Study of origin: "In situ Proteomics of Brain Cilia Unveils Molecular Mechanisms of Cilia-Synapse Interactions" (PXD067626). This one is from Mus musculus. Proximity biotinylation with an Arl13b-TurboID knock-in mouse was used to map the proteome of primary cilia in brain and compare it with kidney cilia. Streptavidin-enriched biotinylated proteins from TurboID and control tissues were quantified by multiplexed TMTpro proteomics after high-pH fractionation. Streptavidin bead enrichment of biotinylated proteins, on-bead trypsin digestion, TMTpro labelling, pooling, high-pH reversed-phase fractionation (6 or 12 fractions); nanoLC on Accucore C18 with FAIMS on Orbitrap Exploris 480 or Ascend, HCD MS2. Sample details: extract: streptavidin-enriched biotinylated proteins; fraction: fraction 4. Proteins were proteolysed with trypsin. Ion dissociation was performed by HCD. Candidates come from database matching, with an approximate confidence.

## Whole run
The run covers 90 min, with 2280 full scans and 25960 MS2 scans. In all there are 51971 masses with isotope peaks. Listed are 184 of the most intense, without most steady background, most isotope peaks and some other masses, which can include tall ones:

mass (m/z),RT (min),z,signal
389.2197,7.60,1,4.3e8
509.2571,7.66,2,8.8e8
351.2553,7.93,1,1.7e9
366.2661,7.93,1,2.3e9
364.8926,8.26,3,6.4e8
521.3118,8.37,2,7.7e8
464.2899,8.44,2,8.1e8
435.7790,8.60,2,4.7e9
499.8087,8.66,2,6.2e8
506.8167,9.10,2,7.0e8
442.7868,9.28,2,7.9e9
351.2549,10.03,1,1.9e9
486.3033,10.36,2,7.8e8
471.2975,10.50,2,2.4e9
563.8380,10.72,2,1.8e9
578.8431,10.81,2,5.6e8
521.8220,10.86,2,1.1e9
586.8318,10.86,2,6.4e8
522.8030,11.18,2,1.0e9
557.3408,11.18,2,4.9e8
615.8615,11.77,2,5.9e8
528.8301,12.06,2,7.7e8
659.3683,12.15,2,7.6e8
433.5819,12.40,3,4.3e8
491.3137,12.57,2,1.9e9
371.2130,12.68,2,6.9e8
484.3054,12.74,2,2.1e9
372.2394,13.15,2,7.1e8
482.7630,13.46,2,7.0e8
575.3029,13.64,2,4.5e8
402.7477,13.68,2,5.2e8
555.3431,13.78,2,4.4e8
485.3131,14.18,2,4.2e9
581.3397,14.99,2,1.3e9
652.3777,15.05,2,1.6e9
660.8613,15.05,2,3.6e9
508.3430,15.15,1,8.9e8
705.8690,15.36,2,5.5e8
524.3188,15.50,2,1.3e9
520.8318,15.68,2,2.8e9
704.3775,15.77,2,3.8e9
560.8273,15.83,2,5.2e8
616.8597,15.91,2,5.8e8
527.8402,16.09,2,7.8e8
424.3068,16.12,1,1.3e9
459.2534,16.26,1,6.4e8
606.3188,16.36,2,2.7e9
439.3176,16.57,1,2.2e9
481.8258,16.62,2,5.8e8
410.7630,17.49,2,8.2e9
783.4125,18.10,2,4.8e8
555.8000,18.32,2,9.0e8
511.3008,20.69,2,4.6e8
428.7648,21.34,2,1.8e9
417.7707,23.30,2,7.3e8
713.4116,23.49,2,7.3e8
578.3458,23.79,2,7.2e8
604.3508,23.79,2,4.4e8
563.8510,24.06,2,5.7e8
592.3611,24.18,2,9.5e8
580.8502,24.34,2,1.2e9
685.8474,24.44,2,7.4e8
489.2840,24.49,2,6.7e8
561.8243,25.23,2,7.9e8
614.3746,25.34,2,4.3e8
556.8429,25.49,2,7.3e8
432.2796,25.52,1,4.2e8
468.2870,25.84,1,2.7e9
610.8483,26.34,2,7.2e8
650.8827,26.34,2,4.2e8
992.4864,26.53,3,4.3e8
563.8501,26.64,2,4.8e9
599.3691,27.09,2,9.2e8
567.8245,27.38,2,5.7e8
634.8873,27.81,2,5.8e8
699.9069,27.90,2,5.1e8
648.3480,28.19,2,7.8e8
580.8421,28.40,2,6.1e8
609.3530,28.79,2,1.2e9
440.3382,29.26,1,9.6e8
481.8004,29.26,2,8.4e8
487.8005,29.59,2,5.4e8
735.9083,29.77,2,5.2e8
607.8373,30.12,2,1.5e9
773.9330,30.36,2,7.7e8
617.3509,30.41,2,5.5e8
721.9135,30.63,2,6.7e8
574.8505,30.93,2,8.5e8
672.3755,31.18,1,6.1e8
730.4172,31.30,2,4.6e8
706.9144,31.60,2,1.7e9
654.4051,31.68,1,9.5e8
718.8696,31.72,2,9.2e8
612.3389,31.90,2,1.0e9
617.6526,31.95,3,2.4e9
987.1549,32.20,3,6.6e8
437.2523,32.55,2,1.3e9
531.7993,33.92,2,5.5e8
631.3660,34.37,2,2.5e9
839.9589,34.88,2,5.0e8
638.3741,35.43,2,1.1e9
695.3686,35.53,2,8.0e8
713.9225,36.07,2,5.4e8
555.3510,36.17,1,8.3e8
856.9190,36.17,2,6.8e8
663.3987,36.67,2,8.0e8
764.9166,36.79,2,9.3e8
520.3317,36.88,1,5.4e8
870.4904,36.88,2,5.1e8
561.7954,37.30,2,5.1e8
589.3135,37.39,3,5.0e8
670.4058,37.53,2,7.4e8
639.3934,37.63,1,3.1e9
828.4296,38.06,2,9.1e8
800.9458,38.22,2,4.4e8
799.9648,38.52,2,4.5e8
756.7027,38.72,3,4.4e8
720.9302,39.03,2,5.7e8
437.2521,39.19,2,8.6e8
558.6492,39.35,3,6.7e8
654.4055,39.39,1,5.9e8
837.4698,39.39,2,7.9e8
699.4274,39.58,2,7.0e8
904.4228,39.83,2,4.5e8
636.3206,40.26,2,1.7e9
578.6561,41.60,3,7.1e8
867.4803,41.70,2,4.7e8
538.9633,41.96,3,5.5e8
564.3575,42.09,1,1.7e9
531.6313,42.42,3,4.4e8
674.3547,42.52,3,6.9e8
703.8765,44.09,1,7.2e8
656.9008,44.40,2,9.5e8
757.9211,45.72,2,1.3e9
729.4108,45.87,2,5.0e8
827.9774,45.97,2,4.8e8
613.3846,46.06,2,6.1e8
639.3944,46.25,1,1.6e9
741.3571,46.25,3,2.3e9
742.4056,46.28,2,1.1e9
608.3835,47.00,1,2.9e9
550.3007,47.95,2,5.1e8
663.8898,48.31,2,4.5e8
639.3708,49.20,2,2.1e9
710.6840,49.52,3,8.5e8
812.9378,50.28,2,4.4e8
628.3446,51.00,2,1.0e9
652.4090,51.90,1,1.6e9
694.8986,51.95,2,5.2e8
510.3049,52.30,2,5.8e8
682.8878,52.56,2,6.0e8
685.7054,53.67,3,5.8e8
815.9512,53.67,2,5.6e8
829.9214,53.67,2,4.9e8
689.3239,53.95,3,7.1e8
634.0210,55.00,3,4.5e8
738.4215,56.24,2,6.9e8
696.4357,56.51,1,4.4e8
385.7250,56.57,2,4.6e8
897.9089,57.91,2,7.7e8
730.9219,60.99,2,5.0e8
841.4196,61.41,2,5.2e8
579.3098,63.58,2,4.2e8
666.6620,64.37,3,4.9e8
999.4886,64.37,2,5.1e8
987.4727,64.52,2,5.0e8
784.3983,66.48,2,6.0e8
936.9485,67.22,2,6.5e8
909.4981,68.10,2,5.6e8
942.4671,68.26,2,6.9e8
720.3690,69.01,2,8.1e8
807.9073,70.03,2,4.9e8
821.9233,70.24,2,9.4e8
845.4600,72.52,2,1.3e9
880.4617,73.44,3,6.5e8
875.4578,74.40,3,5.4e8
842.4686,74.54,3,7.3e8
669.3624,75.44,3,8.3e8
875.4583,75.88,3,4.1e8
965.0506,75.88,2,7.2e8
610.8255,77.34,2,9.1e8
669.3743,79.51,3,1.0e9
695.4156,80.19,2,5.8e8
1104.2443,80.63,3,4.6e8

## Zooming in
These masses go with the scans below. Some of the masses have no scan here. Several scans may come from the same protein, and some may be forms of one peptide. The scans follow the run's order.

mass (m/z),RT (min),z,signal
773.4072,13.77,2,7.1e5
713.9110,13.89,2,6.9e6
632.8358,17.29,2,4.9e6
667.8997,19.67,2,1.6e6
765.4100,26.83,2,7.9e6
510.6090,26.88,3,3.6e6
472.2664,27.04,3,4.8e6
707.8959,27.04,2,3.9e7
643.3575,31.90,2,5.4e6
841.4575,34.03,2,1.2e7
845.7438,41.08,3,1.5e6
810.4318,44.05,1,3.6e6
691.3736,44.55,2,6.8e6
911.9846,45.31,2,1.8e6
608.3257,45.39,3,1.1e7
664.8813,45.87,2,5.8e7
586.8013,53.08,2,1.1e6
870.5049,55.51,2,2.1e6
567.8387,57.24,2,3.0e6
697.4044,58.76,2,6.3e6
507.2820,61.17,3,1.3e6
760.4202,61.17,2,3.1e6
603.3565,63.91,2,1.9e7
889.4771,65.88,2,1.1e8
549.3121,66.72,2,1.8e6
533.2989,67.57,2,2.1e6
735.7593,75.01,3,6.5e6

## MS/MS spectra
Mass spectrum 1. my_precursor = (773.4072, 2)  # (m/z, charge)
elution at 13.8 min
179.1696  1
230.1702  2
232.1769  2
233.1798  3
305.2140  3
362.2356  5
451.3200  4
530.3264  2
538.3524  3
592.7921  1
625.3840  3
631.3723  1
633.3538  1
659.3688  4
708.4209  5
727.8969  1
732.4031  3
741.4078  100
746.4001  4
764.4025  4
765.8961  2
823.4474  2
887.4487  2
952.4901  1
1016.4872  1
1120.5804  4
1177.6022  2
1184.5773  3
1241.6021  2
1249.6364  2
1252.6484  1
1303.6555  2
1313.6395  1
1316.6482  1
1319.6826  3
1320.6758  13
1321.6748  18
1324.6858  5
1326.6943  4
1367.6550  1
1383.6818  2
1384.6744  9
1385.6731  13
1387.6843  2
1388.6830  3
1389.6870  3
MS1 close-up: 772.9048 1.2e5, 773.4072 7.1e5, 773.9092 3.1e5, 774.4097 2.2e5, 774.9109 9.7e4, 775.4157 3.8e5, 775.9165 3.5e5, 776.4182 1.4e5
Sequences that fit:
* [TMTpro]-GPAEDM[Oxidation]SSK[TMTpro] | 0.90
Source protein: Cytoskeleton-associated protein 5 (Ckap5, A2AGT5)
Identified fragments:
tag ion: 305.2140
b_1: 362.2356
y_1: 451.3200
b_3: 530.3264
y_2: 538.3524
y_8++: 592.7921
y_3: 625.3840
a_4: 631.3723
b_4: 659.3688
y_4-CH4SO: 708.4209
prec-CH4SO++: 741.4078
prec-H2O++: 764.4025
y_5-CH4SO: 823.4474
y_5: 887.4487
y_6-CH4SO: 952.4901
y_6: 1016.4872
y_8-CH4SO: 1120.5804
y_8: 1184.5773

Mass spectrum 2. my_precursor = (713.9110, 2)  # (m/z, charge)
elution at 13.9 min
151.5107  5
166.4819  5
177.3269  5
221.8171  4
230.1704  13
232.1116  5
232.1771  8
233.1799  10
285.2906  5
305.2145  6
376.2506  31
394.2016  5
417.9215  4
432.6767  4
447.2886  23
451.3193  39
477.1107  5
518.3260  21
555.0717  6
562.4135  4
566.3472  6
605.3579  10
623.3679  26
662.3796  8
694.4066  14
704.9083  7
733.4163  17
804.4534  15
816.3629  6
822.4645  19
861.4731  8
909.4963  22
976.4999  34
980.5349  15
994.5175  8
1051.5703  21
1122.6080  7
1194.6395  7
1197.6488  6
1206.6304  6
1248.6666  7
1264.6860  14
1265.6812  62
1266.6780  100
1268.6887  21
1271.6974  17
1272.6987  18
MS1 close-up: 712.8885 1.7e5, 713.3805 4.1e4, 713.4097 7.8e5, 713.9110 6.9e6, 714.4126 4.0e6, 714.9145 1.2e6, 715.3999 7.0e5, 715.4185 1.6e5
Sequences that fit:
* [TMTpro]-AAASGAAGDK[TMTpro] | 0.99
Source protein: Cytoskeleton-associated protein 5 (Ckap5, A2AGT5)
Identified fragments:
tag ion: 305.2145
b_1: 376.2506
b_2: 447.2886
y_1: 451.3193
b_3: 518.3260
y_2: 566.3472
b_4: 605.3579
y_3: 623.3679
b_5: 662.3796
y_4: 694.4066
prec-H2O++: 704.9083
b_6: 733.4163
b_7: 804.4534
y_6: 822.4645
b_8: 861.4731
y_7: 909.4963
b_9: 976.4999
y_8: 980.5349
y_9: 1051.5703

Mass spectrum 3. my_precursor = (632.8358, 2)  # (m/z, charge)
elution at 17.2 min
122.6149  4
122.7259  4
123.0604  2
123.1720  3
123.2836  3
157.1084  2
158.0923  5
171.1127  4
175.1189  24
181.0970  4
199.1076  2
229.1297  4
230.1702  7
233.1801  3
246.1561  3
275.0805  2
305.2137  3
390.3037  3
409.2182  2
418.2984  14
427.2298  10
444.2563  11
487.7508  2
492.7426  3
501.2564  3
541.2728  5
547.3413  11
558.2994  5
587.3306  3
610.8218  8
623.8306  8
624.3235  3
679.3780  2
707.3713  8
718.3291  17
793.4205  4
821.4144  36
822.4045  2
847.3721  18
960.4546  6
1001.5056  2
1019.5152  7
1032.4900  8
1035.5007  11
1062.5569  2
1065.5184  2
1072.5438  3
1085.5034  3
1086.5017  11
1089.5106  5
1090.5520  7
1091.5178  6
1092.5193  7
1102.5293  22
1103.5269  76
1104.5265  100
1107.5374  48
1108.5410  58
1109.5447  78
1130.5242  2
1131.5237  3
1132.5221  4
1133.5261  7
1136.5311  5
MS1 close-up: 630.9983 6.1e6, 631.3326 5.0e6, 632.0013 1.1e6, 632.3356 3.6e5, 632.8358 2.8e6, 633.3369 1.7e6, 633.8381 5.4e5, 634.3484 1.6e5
Sequences that fit:
* [TMTpro]-LEC[Carbamidomethyl]NPTAR | 0.99
Source protein: Rap1 GTPase-activating protein 1 (Rap1gap, A2ALS5)
Identified fragments:
y_1-H2O: 157.1084
y_1-NH3: 158.0923
y_1: 175.1189
y_2-NH3: 229.1297
y_2: 246.1561
tag ion: 305.2137
a_1: 390.3037
b_1: 418.2984
y_4-NH3: 427.2298
y_4: 444.2563
y_5-NH3: 541.2728
b_2: 547.3413
y_5: 558.2994
prec-H2O++: 623.8306
prec-NH3++: 624.3235
a_3: 679.3780
b_3: 707.3713
y_6: 718.3291
a_4: 793.4205
b_4: 821.4144
y_7: 847.3721
b_6-H2O: 1001.5056
b_6: 1019.5152
a_7: 1062.5569
b_7-H2O: 1072.5438
b_7: 1090.5520

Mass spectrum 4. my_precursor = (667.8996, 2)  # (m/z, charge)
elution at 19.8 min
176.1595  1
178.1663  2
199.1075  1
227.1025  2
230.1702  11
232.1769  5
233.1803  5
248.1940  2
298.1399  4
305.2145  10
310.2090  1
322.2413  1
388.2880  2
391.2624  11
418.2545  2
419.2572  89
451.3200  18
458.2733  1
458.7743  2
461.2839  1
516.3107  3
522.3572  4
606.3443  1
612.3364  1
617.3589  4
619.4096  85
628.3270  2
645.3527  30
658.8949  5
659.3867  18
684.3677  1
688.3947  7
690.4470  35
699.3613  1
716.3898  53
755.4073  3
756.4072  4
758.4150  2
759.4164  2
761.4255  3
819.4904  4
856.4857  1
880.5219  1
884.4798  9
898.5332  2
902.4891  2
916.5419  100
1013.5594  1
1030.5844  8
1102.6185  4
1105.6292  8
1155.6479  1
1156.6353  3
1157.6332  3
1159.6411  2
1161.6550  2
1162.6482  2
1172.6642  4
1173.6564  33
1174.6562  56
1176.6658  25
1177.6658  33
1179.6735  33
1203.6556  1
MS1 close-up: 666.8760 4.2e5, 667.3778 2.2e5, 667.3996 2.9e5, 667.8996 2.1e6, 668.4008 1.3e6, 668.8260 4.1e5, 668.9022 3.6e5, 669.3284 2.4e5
Sequences that fit:
* [TMTpro]-NPEAPAK[TMTpro] | 0.99
Source protein: Charged multivesicular body protein 6 (Chmp6, P0C0A3)
Identified fragments:
internal-PE-CO: 199.1075
internal-PE: 227.1025
internal-PEA: 298.1399
tag ion: 305.2145
a_1: 391.2624
b_1: 419.2572
y_1: 451.3200
y_6++: 458.7743
b_2: 516.3107
y_2: 522.3572
a_3: 617.3589
y_3: 619.4096
b_3-NH3: 628.3270
b_3: 645.3527
prec-H2O++: 658.8949
prec-NH3++: 659.3867
a_4: 688.3947
y_4: 690.4470
b_4-NH3: 699.3613
b_4: 716.3898
y_5: 819.4904
a_6: 856.4857
b_6: 884.4798
y_6-H2O: 898.5332
y_6: 916.5419

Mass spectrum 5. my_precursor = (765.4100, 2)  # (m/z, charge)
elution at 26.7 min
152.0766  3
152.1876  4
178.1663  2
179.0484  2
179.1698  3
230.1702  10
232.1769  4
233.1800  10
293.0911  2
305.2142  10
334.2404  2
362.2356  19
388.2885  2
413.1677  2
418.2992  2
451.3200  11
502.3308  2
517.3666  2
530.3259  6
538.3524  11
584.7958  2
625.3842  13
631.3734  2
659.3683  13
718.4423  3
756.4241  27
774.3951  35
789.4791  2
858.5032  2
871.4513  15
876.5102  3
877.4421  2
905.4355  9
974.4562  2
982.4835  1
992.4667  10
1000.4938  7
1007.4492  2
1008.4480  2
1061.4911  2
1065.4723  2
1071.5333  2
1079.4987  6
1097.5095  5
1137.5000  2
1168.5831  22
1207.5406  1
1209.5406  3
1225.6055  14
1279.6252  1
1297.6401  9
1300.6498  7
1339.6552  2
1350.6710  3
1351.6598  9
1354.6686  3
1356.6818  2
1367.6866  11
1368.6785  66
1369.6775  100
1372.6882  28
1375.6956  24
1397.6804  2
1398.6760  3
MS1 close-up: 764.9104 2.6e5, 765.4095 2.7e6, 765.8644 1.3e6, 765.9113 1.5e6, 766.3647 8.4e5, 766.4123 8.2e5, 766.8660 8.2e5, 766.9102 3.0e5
Compared with scan 1, the neutral mass is about 15.99 Da lighter. The peaks in common include scan 1's b_1, b_3, b_4, y_1, y_2 and y_3. Moved by the same mass, divided by the ion's charge: that scan's y_5 to 871.4513, y_6 to 1000.4938, y_8 to 1168.5831, y_8++ to 584.7958.
Sequences that fit:
* [TMTpro]-GPAEDMSSK[TMTpro] | 0.99
Source protein: Cytoskeleton-associated protein 5 (Ckap5, A2AGT5)
Identified fragments:
tag ion: 305.2142
a_1: 334.2404
b_1: 362.2356
internal-PAED: 413.1677
y_1: 451.3200
a_3: 502.3308
b_3: 530.3259
y_2: 538.3524
y_8++: 584.7958
y_3: 625.3842
a_4: 631.3734
b_4: 659.3683
y_4: 756.4241
b_5: 774.3951
y_5: 871.4513
a_6: 877.4421
b_6: 905.4355
b_7-H2O: 974.4562
y_6-H2O: 982.4835
b_7: 992.4667
y_6: 1000.4938
b_8-H2O: 1061.4911
y_7: 1071.5333
b_8: 1079.4987
y_8: 1168.5831

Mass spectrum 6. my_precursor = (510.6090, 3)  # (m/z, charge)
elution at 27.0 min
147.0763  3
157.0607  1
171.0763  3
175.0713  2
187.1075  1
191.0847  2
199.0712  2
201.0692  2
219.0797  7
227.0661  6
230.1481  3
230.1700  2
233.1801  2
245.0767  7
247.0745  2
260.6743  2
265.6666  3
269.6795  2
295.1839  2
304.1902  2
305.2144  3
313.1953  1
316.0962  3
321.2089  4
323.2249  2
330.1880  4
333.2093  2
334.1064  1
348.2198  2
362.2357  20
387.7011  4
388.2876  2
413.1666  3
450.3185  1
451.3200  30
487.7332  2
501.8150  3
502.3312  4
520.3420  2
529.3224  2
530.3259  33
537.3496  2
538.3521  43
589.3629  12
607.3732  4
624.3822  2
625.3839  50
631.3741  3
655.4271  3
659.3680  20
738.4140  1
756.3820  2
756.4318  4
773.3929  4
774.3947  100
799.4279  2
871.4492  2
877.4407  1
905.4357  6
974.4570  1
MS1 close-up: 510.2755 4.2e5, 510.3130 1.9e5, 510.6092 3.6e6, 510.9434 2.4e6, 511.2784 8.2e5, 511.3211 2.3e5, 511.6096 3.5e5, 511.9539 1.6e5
The same neutral mass as scan 5, at another charge and at about the same time. Recurring here: that scan's b_4, b_5, b_6, y_1, y_2, y_3, y_4 and y_5.
Sequences that fit:
* [TMTpro]-GPAEDMSSK[TMTpro] | 0.99
Source protein: Cytoskeleton-associated protein 5 (Ckap5, A2AGT5)
Identified fragments:
internal-SS-CO: 147.0763
internal-SS-H2O: 157.0607
internal-SS: 175.0713
internal-MS-CO: 191.0847
internal-MS-H2O: 201.0692
internal-MS: 219.0797
internal-ED-H2O: 227.0661
internal-ED: 245.0767
internal-DM: 247.0745
y_2-H2O++: 260.6743
y_2++: 269.6795
y_3-H2O++: 304.1902
tag ion: 305.2144
y_3++: 313.1953
internal-DMS-H2O: 316.0962
internal-DMS: 334.1064
b_1: 362.2357
internal-PAED: 413.1666
y_1: 451.3200
a_3: 502.3312
y_2-H2O: 520.3420
b_3: 530.3259
y_2: 538.3521
y_3-H2O: 607.3732
y_3: 625.3839
a_4: 631.3741
b_4: 659.3680
y_4-H2O: 738.4140
b_5-H2O: 756.3820
y_4: 756.4318
b_5: 774.3947
y_5: 871.4492
a_6: 877.4407
b_6: 905.4357
b_7-H2O: 974.4570

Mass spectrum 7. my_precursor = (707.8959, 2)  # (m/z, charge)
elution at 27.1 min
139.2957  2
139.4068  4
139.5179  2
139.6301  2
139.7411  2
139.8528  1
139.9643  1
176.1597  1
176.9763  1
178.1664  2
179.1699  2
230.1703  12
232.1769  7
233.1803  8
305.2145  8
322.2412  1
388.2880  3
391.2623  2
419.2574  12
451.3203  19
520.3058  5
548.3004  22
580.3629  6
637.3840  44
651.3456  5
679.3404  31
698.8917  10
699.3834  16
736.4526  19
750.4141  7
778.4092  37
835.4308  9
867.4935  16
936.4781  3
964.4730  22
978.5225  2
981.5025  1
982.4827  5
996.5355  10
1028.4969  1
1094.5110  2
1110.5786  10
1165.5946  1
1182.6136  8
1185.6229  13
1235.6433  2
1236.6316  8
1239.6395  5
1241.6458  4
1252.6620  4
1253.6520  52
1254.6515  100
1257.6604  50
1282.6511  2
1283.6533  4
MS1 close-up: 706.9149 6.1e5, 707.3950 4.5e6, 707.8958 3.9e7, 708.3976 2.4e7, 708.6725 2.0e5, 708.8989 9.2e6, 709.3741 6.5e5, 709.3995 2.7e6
Sequences that fit:
* [TMTpro]-NEMVGEK[TMTpro] | 0.99
Source protein: Histidine--tRNA ligase, cytoplasmic (Hars1, Q61035)
Identified fragments:
tag ion: 305.2145
a_1: 391.2623
b_1: 419.2574
y_1: 451.3203
a_2: 520.3058
b_2: 548.3004
y_2: 580.3629
y_3: 637.3840
a_3: 651.3456
b_3: 679.3404
prec-H2O++: 698.8917
prec-NH3++: 699.3834
y_4: 736.4526
a_4: 750.4141
b_4: 778.4092
b_5: 835.4308
y_5: 867.4935
a_6: 936.4781
b_6: 964.4730
y_6-H2O: 978.5225
y_6: 996.5355

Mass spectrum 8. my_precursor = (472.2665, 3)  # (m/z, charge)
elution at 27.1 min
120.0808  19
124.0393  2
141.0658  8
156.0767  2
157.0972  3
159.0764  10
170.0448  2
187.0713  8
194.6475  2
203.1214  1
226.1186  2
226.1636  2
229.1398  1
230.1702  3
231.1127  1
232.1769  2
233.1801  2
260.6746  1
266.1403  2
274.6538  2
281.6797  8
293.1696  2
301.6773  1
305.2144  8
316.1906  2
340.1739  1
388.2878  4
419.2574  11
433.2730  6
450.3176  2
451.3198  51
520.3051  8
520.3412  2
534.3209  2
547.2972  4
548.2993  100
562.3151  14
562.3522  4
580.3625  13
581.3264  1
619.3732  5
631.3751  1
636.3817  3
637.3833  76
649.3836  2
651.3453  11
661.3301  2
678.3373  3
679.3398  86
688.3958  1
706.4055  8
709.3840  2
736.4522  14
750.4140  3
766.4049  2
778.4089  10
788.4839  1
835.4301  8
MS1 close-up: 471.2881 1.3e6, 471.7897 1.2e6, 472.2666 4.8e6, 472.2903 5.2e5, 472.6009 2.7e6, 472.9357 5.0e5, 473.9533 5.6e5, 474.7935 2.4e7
The same neutral mass as scan 7, at another charge and at about the same time. The peaks in common include scan 7's b_2, b_3, b_4, b_5, y_1, y_2, y_3 and y_4.
Sequences that fit:
* [TMTpro]-NEMVGEK[TMTpro] | 0.99
Source protein: Histidine--tRNA ligase, cytoplasmic (Hars1, Q61035)
Identified fragments:
internal-VG: 157.0972
internal-GE-CO: 159.0764
internal-GE: 187.0713
y_1++: 226.1636
y_2-H2O++: 281.6797
tag ion: 305.2144
b_1: 419.2574
y_1: 451.3198
a_2: 520.3051
b_2: 548.2993
y_2-H2O: 562.3522
y_2: 580.3625
y_3-H2O: 619.3732
y_3: 637.3833
a_3: 651.3453
b_3-H2O: 661.3301
b_3: 679.3398
y_4: 736.4522
a_4: 750.4140
b_4: 778.4089
b_5: 835.4301

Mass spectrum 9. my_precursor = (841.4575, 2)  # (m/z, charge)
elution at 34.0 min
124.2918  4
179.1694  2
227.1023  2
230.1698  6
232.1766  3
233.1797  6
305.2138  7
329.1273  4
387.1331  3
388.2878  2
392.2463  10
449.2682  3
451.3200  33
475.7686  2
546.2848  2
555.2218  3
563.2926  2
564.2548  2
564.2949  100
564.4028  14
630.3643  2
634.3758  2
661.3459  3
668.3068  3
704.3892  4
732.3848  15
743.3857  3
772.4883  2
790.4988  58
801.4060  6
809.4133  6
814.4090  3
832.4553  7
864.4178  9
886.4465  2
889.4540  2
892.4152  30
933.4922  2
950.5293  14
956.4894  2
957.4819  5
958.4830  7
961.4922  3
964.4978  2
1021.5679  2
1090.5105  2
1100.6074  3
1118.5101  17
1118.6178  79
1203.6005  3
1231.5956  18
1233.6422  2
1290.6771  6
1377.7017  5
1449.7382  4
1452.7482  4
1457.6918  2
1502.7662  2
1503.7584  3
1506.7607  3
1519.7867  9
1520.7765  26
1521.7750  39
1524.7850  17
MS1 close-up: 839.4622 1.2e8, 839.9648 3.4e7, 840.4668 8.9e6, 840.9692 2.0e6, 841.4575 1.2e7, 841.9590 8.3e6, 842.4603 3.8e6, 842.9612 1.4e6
Sequences that fit:
* [TMTpro]-SGDPAC[Carbamidomethyl]PEIK[TMTpro] | 0.99
Source protein: Rap1 GTPase-activating protein 1 (Rap1gap, A2ALS5)
Identified fragments:
internal-PE: 227.1023
tag ion: 305.2138
internal-PAC[Carbamidomethyl]: 329.1273
internal-C[Carbamidomethyl]PE: 387.1331
b_1: 392.2463
b_2: 449.2682
y_1: 451.3200
y_5++: 475.7686
b_3-H2O: 546.2848
internal-PAC[Carbamidomethyl]PE: 555.2218
b_3: 564.2949
y_2: 564.4028
b_4: 661.3459
internal-PAC[Carbamidomethyl]PEI: 668.3068
a_5: 704.3892
b_5: 732.3848
y_4-H2O: 772.4883
y_4: 790.4988
prec-H2O++: 832.4553
a_6: 864.4178
b_6: 892.4152
y_5: 950.5293
y_6: 1021.5679
a_8: 1090.5105
y_7-H2O: 1100.6074
b_8: 1118.5101
y_7: 1118.6178
a_9: 1203.6005
b_9: 1231.5956
y_8: 1233.6422
y_9: 1290.6771

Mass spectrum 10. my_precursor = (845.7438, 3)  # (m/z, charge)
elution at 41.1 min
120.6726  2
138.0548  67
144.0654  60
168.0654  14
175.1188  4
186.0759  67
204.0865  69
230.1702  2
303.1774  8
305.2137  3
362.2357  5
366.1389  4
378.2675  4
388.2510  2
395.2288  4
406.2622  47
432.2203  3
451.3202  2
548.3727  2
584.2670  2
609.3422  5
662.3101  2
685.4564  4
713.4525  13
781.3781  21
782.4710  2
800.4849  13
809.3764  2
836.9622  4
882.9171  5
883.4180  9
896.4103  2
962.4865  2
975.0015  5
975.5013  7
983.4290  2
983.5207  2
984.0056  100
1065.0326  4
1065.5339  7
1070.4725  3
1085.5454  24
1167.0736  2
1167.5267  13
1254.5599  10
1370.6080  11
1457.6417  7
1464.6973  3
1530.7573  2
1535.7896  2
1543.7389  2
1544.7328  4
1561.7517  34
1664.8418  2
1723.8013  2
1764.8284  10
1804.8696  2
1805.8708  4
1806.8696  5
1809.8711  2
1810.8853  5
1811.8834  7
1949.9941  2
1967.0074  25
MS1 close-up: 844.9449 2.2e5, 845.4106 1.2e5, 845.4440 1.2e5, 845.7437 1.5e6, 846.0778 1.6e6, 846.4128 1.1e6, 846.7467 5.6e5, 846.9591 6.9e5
Sequences that fit:
* [TMTpro]-TPPLSPSSSFTEEQR, carrying O-linked sugar of composition HexNAc2Hex1 (+568.212 Da) at an undetermined site | 0.90
Source protein: Versican core protein (Vcan, Q62059)
Identified fragments:
HexNAc fragment oxonium: 138.0548
HexNAc fragment oxonium: 144.0654
HexNAc-2H2O oxonium: 168.0654
y_1: 175.1188
HexNAc-H2O oxonium: 186.0759
HexNAc oxonium: 204.0865
y_2: 303.1774
tag ion: 305.2137
HexHexNAc oxonium: 366.1389
a_1: 378.2675
internal-PPLS: 395.2288
b_1: 406.2622
y_3: 432.2203
y_10++: 584.2670
y_5: 662.3101
a_4: 685.4564
b_4: 713.4525
y_14++: 781.3781
b_5-H2O: 782.4710
b_5: 800.4849
y_6: 809.3764
y_7: 896.4103
Y0++: 984.0056
y_9: 1070.4725
Y1++: 1085.5454
y_10: 1167.5267
y_11: 1254.5599
y_13: 1464.6973
b_12: 1535.7896
y_14-H2O: 1543.7389
y_14-NH3: 1544.7328
y_14: 1561.7517
b_13: 1664.8418
Y0: 1967.0074

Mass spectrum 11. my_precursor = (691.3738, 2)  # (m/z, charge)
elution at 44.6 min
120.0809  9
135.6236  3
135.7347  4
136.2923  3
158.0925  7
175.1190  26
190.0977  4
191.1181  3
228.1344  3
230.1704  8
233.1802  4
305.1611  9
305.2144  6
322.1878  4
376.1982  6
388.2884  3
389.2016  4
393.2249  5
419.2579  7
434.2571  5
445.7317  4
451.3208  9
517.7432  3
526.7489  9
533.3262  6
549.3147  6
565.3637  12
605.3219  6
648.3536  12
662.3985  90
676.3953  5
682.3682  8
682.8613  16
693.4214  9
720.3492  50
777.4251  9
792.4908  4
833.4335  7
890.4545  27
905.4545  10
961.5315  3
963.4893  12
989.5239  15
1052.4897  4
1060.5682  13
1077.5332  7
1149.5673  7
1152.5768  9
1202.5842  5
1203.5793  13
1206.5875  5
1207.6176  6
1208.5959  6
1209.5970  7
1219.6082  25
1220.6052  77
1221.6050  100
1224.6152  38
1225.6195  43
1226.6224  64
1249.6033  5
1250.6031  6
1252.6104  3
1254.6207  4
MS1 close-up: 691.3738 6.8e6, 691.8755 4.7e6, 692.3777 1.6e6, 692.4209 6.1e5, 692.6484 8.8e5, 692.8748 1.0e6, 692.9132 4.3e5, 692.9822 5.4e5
Sequences that fit:
* [TMTpro]-NGEDLGVAFR | 0.99
Source protein: Heterogeneous nuclear ribonucleoprotein U-like protein 2 (Hnrnpul2, Q00PI9)
Identified fragments:
imm F: 120.0809
y_1-NH3: 158.0925
y_1: 175.1190
internal-GVA: 228.1344
y_2-NH3: 305.1611
tag ion: 305.2144
y_2: 322.1878
y_3-NH3: 376.1982
y_3: 393.2249
b_1: 419.2579
y_5: 549.3147
b_3: 605.3219
y_6: 662.3985
prec-H2O++: 682.3682
prec-NH3++: 682.8613
b_4: 720.3492
y_7: 777.4251
b_5: 833.4335
b_6: 890.4545
a_7: 961.5315
y_9: 963.4893
b_7: 989.5239
b_8: 1060.5682

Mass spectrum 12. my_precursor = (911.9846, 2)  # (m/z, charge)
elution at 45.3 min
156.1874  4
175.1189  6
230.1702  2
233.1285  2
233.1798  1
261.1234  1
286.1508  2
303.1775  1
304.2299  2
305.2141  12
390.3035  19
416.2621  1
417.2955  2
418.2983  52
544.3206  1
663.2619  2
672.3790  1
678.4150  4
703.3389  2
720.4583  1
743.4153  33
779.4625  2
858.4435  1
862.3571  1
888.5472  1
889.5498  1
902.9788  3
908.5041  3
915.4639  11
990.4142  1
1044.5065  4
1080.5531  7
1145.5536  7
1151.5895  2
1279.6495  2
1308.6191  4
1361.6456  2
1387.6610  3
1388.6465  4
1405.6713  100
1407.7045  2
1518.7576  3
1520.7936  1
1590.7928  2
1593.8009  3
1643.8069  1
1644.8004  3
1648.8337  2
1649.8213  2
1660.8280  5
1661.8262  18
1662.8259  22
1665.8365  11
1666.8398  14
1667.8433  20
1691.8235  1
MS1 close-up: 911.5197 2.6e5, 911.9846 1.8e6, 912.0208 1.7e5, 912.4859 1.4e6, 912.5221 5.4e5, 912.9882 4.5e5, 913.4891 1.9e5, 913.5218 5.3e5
Sequences that fit:
* [TMTpro]-LPYTEGDAQQLQR | 0.99
Source protein: Rap1 GTPase-activating protein 1 (Rap1gap, A2ALS5)
Identified fragments:
y_1: 175.1189
internal-PY-CO: 233.1285
internal-PY: 261.1234
y_2-NH3: 286.1508
y_2: 303.1775
tag ion: 305.2141
a_1: 390.3035
y_3: 416.2621
b_1: 418.2983
y_4: 544.3206
internal-PYTEGD: 663.2619
y_5: 672.3790
b_3: 678.4150
y_12++: 703.3389
y_6: 743.4153
b_4: 779.4625
y_7: 858.4435
prec-H2O++: 902.9788
b_5: 908.5041
y_8: 915.4639
y_9: 1044.5065
b_7: 1080.5531
y_10: 1145.5536
b_8: 1151.5895
b_9: 1279.6495
y_11: 1308.6191
y_12-H2O: 1387.6610
y_12-NH3: 1388.6465
y_12: 1405.6713
b_10: 1407.7045
b_11: 1520.7936

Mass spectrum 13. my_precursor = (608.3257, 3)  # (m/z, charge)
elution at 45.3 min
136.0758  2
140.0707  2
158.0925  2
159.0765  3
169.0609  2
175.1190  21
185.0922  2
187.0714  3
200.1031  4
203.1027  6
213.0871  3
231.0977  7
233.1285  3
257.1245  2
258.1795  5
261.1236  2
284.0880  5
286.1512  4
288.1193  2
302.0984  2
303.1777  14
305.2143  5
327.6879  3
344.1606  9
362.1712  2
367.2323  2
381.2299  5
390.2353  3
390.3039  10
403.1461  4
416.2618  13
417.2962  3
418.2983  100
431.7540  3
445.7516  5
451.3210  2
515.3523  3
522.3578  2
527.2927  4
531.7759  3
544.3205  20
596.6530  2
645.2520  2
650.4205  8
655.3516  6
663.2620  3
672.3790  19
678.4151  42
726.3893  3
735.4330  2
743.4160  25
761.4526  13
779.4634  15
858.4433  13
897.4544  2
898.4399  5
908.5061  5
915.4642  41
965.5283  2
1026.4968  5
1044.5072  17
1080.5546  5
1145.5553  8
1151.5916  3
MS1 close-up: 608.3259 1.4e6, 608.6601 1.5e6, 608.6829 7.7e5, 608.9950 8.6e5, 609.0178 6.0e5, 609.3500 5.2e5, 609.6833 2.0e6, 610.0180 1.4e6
Same neutral mass as scan 12, in a different charge state and at about the same time. Recurring here: that scan's y_3, y_4, y_5, y_6, y_7, y_8, y_9 and y_10.
Sequences that fit:
* [TMTpro]-LPYTEGDAQQLQR | 0.99
Source protein: Rap1 GTPase-activating protein 1 (Rap1gap, A2ALS5)
Identified fragments:
imm Y: 136.0758
y_1-NH3: 158.0925
internal-EG-CO: 159.0765
internal-EG-H2O: 169.0609
y_1: 175.1190
internal-EG: 187.0714
internal-AQ: 200.1031
internal-TE-CO: 203.1027
internal-TE-H2O: 213.0871
internal-TE: 231.0977
internal-PY-CO: 233.1285
internal-QQ: 257.1245
internal-PY: 261.1236
internal-EGD-H2O: 284.0880
y_2-NH3: 286.1512
internal-TEG: 288.1193
internal-EGD: 302.0984
y_2: 303.1777
tag ion: 305.2143
internal-PYT-H2O: 344.1606
internal-PYT: 362.1712
a_1: 390.3039
internal-TEGD: 403.1461
y_3: 416.2618
b_1: 418.2983
b_2: 515.3523
y_4-NH3: 527.2927
y_4: 544.3205
a_3: 650.4205
y_5-NH3: 655.3516
internal-PYTEGD: 663.2620
y_5: 672.3790
b_3: 678.4151
y_6-NH3: 726.3893
y_6: 743.4160
b_4-H2O: 761.4526
b_4: 779.4634
y_7: 858.4433
y_8-H2O: 897.4544
y_8-NH3: 898.4399
b_5: 908.5061
y_8: 915.4642
b_6: 965.5283
y_9-H2O: 1026.4968
y_9: 1044.5072
b_7: 1080.5546
y_10: 1145.5553
b_8: 1151.5916

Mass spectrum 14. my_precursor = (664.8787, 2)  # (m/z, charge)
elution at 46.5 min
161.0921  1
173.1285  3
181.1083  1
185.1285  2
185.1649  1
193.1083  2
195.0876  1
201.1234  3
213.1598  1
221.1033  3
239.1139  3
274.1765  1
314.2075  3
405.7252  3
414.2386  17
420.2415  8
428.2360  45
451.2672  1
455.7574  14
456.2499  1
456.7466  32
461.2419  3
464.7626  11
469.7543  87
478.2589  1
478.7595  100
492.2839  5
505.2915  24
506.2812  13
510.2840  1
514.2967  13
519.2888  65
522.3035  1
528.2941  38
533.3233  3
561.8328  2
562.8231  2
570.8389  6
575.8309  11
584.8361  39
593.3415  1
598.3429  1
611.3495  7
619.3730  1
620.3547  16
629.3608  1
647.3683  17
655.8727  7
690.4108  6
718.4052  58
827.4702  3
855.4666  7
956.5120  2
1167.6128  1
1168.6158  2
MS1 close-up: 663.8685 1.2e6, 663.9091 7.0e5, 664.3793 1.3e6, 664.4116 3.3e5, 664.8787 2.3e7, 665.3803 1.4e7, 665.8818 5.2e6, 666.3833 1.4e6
Sequences that fit:
* [TMTpro]-DLNAHTVLAA | 0.99
Source protein: Protein THEM6 (Them6, Q80ZW2)
Identified fragments:
y_2: 161.0921
internal-TV-CO: 173.1285
internal-LA: 185.1285
internal-VL-CO: 185.1649
internal-TV: 201.1234
internal-VL: 213.1598
internal-HT-H2O: 221.1033
internal-HT: 239.1139
y_3: 274.1765
internal-TVL: 314.2075
b_1: 420.2415
b_5++: 428.2360
internal-HTVL: 451.2672
b_6-H2O++: 469.7543
b_6++: 478.7595
b_7-H2O++: 519.2888
b_7++: 528.2941
b_2: 533.3233
b_8-H2O++: 575.8309
b_8++: 584.8361
y_6-H2O: 593.3415
y_6: 611.3495
a_3: 619.3730
b_9++: 620.3547
b_3-H2O: 629.3608
b_3: 647.3683
prec-H2O++: 655.8727
a_4: 690.4108
b_4: 718.4052
a_5: 827.4702
b_5: 855.4666
b_6: 956.5120

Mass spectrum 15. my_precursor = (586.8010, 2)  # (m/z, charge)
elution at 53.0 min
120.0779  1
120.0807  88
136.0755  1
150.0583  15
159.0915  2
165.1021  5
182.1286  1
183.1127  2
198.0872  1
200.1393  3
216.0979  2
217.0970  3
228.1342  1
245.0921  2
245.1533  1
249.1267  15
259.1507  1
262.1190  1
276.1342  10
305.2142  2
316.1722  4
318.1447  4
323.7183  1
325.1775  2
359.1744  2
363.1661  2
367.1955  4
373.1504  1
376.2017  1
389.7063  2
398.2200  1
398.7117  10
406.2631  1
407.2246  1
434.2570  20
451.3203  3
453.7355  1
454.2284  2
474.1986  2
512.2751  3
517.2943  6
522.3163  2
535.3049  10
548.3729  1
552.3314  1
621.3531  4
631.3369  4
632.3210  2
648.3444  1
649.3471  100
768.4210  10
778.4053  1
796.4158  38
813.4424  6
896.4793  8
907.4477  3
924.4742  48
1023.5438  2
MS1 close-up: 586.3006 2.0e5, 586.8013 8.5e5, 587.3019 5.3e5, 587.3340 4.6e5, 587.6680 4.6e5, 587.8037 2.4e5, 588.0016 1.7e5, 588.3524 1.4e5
Sequences that fit:
* [TMTpro]-ETNFQVM | 0.99
Source protein: Cytoskeleton-associated protein 5 (Ckap5, A2AGT5)
Identified fragments:
imm F: 120.0807
y_1: 150.0583
internal-TN-H2O: 198.0872
internal-QV-CO: 200.1393
internal-TN: 216.0979
internal-QV: 228.1342
y_2: 249.1267
internal-NF: 262.1190
internal-FQ: 276.1342
tag ion: 305.2142
y_3-H2O: 359.1744
internal-TNF: 363.1661
a_1: 406.2631
b_1: 434.2570
b_2-H2O: 517.2943
b_2: 535.3049
a_3: 621.3531
b_3-H2O: 631.3369
b_3-NH3: 632.3210
b_3: 649.3471
a_4: 768.4210
b_4-H2O: 778.4053
b_4: 796.4158
a_5: 896.4793
b_5-NH3: 907.4477
b_5: 924.4742
b_6: 1023.5438

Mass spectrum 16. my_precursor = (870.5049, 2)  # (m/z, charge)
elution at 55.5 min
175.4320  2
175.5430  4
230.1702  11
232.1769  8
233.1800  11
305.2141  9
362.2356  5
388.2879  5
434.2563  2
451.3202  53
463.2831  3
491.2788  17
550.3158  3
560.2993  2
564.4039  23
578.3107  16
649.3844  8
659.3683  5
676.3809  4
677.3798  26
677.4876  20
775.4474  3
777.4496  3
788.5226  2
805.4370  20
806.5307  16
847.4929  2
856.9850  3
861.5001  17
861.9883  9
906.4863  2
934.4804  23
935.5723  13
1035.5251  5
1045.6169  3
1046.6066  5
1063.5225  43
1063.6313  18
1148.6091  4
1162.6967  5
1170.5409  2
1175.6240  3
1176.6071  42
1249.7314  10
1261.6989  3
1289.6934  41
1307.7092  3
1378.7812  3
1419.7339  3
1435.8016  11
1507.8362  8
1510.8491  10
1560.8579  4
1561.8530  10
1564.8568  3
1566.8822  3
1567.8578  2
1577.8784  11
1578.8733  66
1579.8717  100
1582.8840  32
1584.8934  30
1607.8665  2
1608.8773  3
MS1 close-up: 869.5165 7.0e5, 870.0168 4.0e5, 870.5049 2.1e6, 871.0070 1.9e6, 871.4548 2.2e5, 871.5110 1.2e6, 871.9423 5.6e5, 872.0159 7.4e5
Sequences that fit:
* [TMTpro]-GESVQEELLK[TMTpro] | 0.99
Source protein: Cytoskeleton-associated protein 5 (Ckap5, A2AGT5)
Identified fragments:
tag ion: 305.2141
b_1: 362.2356
y_1: 451.3202
a_2: 463.2831
b_2: 491.2788
a_3: 550.3158
b_3-H2O: 560.2993
y_2: 564.4039
b_3: 578.3107
a_4: 649.3844
b_4-H2O: 659.3683
b_4: 677.3798
y_3: 677.4876
y_4-H2O: 788.5226
b_5: 805.4370
y_4: 806.5307
prec-H2O++: 861.5001
prec-NH3++: 861.9883
a_6: 906.4863
b_6: 934.4804
y_5: 935.5723
a_7: 1035.5251
y_6-H2O: 1045.6169
y_6-NH3: 1046.6066
b_7: 1063.5225
y_6: 1063.6313
a_8: 1148.6091
y_7: 1162.6967
b_8: 1176.6071
y_8: 1249.7314
a_9: 1261.6989
b_9: 1289.6934
y_9: 1378.7812

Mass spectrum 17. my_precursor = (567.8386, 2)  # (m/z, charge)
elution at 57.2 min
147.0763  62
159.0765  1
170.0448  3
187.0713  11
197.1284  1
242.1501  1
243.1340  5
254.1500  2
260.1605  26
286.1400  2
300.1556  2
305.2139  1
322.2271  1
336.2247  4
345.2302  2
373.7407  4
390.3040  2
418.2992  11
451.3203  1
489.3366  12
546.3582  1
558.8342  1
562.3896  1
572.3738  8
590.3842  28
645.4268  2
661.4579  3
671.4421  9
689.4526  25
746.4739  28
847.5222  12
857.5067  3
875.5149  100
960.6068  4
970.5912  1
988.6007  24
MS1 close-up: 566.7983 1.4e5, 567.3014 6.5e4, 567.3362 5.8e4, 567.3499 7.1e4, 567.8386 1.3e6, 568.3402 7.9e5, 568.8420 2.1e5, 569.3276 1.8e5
Sequences that fit:
* [TMTpro]-LATVGELQ | 0.99
Source protein: Versican core protein (Vcan, Q62059)
Identified fragments:
y_1: 147.0763
internal-GE-CO: 159.0765
internal-GE: 187.0713
y_2-H2O: 242.1501
y_2-NH3: 243.1340
y_2: 260.1605
internal-VGE: 286.1400
internal-GEL: 300.1556
tag ion: 305.2139
a_1: 390.3040
b_1: 418.2992
b_2: 489.3366
prec-H2O++: 558.8342
a_3: 562.3896
b_3-H2O: 572.3738
b_3: 590.3842
a_4: 661.4579
b_4-H2O: 671.4421
b_4: 689.4526
b_5: 746.4739
a_6: 847.5222
b_6-H2O: 857.5067
b_6: 875.5149
a_7: 960.6068
b_7-H2O: 970.5912
b_7: 988.6007

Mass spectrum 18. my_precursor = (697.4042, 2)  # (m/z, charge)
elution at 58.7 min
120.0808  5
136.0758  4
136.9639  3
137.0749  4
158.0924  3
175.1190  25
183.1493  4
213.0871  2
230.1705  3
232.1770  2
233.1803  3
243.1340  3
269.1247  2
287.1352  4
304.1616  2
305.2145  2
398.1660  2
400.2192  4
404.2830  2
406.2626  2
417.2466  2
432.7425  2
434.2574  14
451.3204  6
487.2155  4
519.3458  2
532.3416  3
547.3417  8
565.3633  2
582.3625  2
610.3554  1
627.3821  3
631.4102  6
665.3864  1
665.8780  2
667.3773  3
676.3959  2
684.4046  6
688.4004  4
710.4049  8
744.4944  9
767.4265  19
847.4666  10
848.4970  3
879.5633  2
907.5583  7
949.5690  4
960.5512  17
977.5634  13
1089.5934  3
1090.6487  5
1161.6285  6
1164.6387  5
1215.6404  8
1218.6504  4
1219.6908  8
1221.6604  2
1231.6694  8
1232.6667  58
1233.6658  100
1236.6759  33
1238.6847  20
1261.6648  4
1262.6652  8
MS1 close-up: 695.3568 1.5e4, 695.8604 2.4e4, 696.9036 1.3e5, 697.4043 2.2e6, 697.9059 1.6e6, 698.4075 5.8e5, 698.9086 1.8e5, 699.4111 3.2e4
Sequences that fit:
* [TMTpro]-EIYGPILER | 0.99
Source protein: Alpha-aminoadipic semialdehyde synthase, mitochondrial (Aass, Q99K67)
Identified fragments:
imm Y: 136.0758
y_1-NH3: 158.0924
y_1: 175.1190
y_2-NH3: 287.1352
y_2: 304.1616
tag ion: 305.2145
y_3-NH3: 400.2192
a_1: 406.2626
y_3: 417.2466
b_1: 434.2574
a_2: 519.3458
b_2: 547.3417
y_5-NH3: 610.3554
y_5: 627.3821
y_6-NH3: 667.3773
y_6: 684.4046
prec-H2O++: 688.4004
b_3: 710.4049
b_4: 767.4265
y_7: 847.4666
a_6: 949.5690
y_8: 960.5512
b_6: 977.5634
b_7: 1090.6487
b_8: 1219.6908

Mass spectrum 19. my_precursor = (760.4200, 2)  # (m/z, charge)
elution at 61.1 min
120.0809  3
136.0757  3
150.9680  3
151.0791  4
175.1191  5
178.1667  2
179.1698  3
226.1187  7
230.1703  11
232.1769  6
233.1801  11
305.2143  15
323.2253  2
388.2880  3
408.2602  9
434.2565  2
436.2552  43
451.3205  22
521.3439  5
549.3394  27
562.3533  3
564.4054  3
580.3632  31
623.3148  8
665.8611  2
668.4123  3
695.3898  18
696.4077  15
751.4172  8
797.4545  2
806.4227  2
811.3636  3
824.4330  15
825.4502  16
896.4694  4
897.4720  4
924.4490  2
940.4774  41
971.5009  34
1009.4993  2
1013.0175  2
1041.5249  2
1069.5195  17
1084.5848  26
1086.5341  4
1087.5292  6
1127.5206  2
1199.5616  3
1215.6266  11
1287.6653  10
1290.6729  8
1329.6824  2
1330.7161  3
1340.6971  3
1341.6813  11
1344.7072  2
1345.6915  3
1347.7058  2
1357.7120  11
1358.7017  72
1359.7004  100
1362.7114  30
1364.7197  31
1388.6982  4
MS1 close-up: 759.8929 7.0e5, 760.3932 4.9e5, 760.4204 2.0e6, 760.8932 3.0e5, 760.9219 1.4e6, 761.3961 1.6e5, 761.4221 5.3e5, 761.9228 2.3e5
Sequences that fit:
* [TMTpro]-MIFEDEK[TMTpro] | 0.99
Source protein: Cytoskeleton-associated protein 5 (Ckap5, A2AGT5)
Identified fragments:
imm F: 120.0809
tag ion: 305.2143
a_1: 408.2602
b_1: 436.2552
y_1: 451.3205
a_2: 521.3439
b_2: 549.3394
y_2-H2O: 562.3533
y_2: 580.3632
a_3: 668.4123
y_3: 695.3898
b_3: 696.4077
prec-H2O++: 751.4172
a_4: 797.4545
y_4-H2O: 806.4227
y_4: 824.4330
b_4: 825.4502
b_5: 940.4774
y_5: 971.5009
a_6: 1041.5249
b_6: 1069.5195
y_6: 1084.5848

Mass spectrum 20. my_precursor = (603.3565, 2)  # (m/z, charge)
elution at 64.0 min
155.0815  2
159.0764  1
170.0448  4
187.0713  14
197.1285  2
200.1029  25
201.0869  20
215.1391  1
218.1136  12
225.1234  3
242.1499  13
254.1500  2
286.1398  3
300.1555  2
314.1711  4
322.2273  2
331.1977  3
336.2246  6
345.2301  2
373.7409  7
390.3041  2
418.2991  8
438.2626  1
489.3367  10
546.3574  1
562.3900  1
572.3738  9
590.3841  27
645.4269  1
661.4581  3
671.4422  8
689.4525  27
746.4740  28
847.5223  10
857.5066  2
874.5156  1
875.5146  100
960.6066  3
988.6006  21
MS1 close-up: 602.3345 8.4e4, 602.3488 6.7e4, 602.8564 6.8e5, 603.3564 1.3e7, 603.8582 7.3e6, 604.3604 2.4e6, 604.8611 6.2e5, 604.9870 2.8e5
Relative to scan 17, the neutral mass is about 71.04 Da heavier. The peaks in common include that scan's b_1, b_2, b_3, b_4, b_5, b_6 and b_7. Shifted by that mass: that scan's y_1 to 218.1136 (y_2 here), y_2 to 331.1977 (y_3 here).
Sequences that fit:
* [TMTpro]-LATVGELQA | 0.99
Source protein: Versican core protein (Vcan, Q62059)
Identified fragments:
internal-GE-CO: 159.0764
internal-GE: 187.0713
y_2-H2O: 200.1029
y_2-NH3: 201.0869
y_2: 218.1136
internal-LQ: 242.1499
internal-VGE: 286.1398
internal-GEL: 300.1555
y_3-NH3: 314.1711
y_3: 331.1977
a_1: 390.3041
b_1: 418.2991
b_2: 489.3367
a_3: 562.3900
b_3-H2O: 572.3738
b_3: 590.3841
a_4: 661.4581
b_4-H2O: 671.4422
b_4: 689.4525
b_5: 746.4740
a_6: 847.5223
b_6-H2O: 857.5066
b_6: 875.5146
a_7: 960.6066
b_7: 988.6006

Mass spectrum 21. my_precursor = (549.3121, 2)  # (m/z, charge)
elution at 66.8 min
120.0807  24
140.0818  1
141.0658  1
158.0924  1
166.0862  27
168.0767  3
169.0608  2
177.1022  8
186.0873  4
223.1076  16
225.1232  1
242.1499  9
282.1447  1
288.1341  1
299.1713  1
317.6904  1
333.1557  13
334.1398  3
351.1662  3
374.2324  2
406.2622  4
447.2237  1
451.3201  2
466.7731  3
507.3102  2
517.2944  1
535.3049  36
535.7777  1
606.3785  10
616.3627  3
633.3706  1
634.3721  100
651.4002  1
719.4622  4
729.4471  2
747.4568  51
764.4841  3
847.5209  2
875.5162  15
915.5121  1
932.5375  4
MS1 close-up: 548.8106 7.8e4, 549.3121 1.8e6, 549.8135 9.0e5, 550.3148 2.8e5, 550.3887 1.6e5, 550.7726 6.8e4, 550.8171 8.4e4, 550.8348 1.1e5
Sequences that fit:
* [TMTpro]-TEVLQGF | 0.99
Source protein: Rap1 GTPase-activating protein 1 (Rap1gap, A2ALS5)
Identified fragments:
imm F: 120.0807
internal-QG-CO: 158.0924
y_1: 166.0862
internal-QG: 186.0873
y_2: 223.1076
internal-LQ: 242.1499
internal-LQG: 299.1713
y_3-H2O: 333.1557
y_3-NH3: 334.1398
y_3: 351.1662
b_1: 406.2622
y_4-NH3: 447.2237
a_2: 507.3102
b_2-H2O: 517.2944
b_2: 535.3049
a_3: 606.3785
b_3-H2O: 616.3627
b_3: 634.3721
a_4: 719.4622
b_4-H2O: 729.4471
b_4: 747.4568
a_5: 847.5209
b_5: 875.5162
b_6-NH3: 915.5121
b_6: 932.5375

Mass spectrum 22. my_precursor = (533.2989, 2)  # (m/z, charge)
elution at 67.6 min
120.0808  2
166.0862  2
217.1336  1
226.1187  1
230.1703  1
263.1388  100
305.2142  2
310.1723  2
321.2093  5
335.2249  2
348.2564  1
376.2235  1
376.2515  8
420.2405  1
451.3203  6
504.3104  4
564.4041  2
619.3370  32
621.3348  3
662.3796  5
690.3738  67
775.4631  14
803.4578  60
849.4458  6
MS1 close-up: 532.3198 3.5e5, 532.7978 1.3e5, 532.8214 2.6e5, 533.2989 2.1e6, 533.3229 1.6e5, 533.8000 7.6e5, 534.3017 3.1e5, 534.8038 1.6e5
Sequences that fit:
* [TMTpro]-AQDALPF | 0.99
Source protein: Cytoskeleton-associated protein 5 (Ckap5, A2AGT5)
Identified fragments:
imm F: 120.0808
y_1: 166.0862
y_2: 263.1388
tag ion: 305.2142
a_1: 348.2564
y_3: 376.2235
b_1: 376.2515
b_2: 504.3104
b_3: 619.3370
a_4: 662.3796
b_4: 690.3738
a_5: 775.4631
b_5: 803.4578

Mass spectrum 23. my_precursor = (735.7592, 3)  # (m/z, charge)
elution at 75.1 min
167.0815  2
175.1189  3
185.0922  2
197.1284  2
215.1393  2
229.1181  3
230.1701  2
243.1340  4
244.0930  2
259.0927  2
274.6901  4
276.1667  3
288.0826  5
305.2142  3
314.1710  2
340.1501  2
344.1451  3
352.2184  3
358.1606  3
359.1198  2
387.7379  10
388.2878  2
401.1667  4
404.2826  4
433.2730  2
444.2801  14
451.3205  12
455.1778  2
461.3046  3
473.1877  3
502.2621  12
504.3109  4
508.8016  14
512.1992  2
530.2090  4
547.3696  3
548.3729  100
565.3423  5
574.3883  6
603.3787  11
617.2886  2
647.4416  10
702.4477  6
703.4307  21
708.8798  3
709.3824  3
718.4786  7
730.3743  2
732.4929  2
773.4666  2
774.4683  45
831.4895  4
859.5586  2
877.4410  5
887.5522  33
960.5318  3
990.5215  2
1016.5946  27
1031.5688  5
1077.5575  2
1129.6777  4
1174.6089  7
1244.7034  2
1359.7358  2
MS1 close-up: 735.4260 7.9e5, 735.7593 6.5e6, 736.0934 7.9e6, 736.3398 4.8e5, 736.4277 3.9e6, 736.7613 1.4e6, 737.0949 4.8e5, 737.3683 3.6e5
Sequences that fit:
* [TMTpro]-VGLEAIELDDGAAVPK[TMTpro] | 0.99
Source protein: Synaptic vesicle 2-related protein (Svop, Q8BFT9)
Identified fragments:
internal-VP: 197.1284
internal-LE-CO: 215.1393
internal-LD: 229.1181
internal-LE: 243.1340
internal-DGA: 244.0930
y_2++: 274.6901
internal-DDG: 288.0826
tag ion: 305.2142
internal-LEA: 314.1710
internal-ELD-H2O: 340.1501
internal-LDD: 344.1451
internal-ELD: 358.1606
internal-DDGA: 359.1198
internal-LDDG: 401.1667
b_1: 404.2826
y_1: 451.3205
b_2: 461.3046
internal-ELDD: 473.1877
y_2: 548.3729
b_3: 574.3883
y_3: 647.4416
b_4: 703.4307
y_4: 718.4786
b_5: 774.4683
a_6: 859.5586
b_6: 887.5522
b_7: 1016.5946
b_8: 1129.6777
b_9: 1244.7034
b_10: 1359.7358

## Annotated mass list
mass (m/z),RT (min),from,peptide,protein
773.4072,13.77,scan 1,[TMTpro]-GPAEDM[Oxidation]SSK[TMTpro],Ckap5
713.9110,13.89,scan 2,[TMTpro]-AAASGAAGDK[TMTpro],Ckap5
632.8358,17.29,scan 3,[TMTpro]-LEC[Carbamidomethyl]NPTAR,Rap1gap
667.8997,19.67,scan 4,[TMTpro]-NPEAPAK[TMTpro],Chmp6
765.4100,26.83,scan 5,[TMTpro]-GPAEDMSSK[TMTpro],Ckap5
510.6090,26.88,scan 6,[TMTpro]-GPAEDMSSK[TMTpro],Ckap5
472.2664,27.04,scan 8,[TMTpro]-NEMVGEK[TMTpro],Hars1
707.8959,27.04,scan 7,[TMTpro]-NEMVGEK[TMTpro],Hars1
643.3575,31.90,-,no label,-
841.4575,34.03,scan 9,[TMTpro]-SGDPAC[Carbamidomethyl]PEIK[TMTpro],Rap1gap
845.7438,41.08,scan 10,"[TMTpro]-TPPLSPSSSFTEEQR plus O-linked sugar of composition HexNAc2Hex1 (+568.212 Da), site not determined",Vcan
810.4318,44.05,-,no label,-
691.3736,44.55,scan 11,[TMTpro]-NGEDLGVAFR,Hnrnpul2
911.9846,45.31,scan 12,[TMTpro]-LPYTEGDAQQLQR,Rap1gap
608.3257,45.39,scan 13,[TMTpro]-LPYTEGDAQQLQR,Rap1gap
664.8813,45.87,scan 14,[TMTpro]-DLNAHTVLAA,Them6
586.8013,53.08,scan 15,[TMTpro]-ETNFQVM,Ckap5
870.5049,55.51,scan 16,[TMTpro]-GESVQEELLK[TMTpro],Ckap5
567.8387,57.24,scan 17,[TMTpro]-LATVGELQ,Vcan
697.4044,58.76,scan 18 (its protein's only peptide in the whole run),[TMTpro]-EIYGPILER,Aass (rests on one peptide)
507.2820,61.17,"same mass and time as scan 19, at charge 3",[TMTpro]-MIFEDEK[TMTpro],Ckap5
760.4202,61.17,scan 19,[TMTpro]-MIFEDEK[TMTpro],Ckap5
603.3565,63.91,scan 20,[TMTpro]-LATVGELQA,Vcan
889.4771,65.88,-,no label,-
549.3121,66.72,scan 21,[TMTpro]-TEVLQGF,Rap1gap
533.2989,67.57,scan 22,[TMTpro]-AQDALPF,Ckap5
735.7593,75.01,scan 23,[TMTpro]-VGLEAIELDDGAAVPK[TMTpro],Svop

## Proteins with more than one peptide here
- Scans 1, 2, 5, 6, 15, 16, 19 and 22: 6 peptides of Cytoskeleton-associated protein 5 (Ckap5, A2AGT5). These scans cover residues 122-131, 521-530, 652-658, 792-798, 1038-1044 and 1455-1463 of its 2032 residues.
- Scans 3, 9, 12, 13 and 21: 4 peptides of Rap1 GTPase-activating protein 1 (Rap1gap, A2ALS5). These scans cover residues 81-88, 272-284, 559-565 and 639-648 of its 663 residues.
- Scans 10, 17 and 20: 3 peptides of Versican core protein (Vcan, Q62059). These scans cover residues 277-285 and 1197-1211 of its 3357 residues.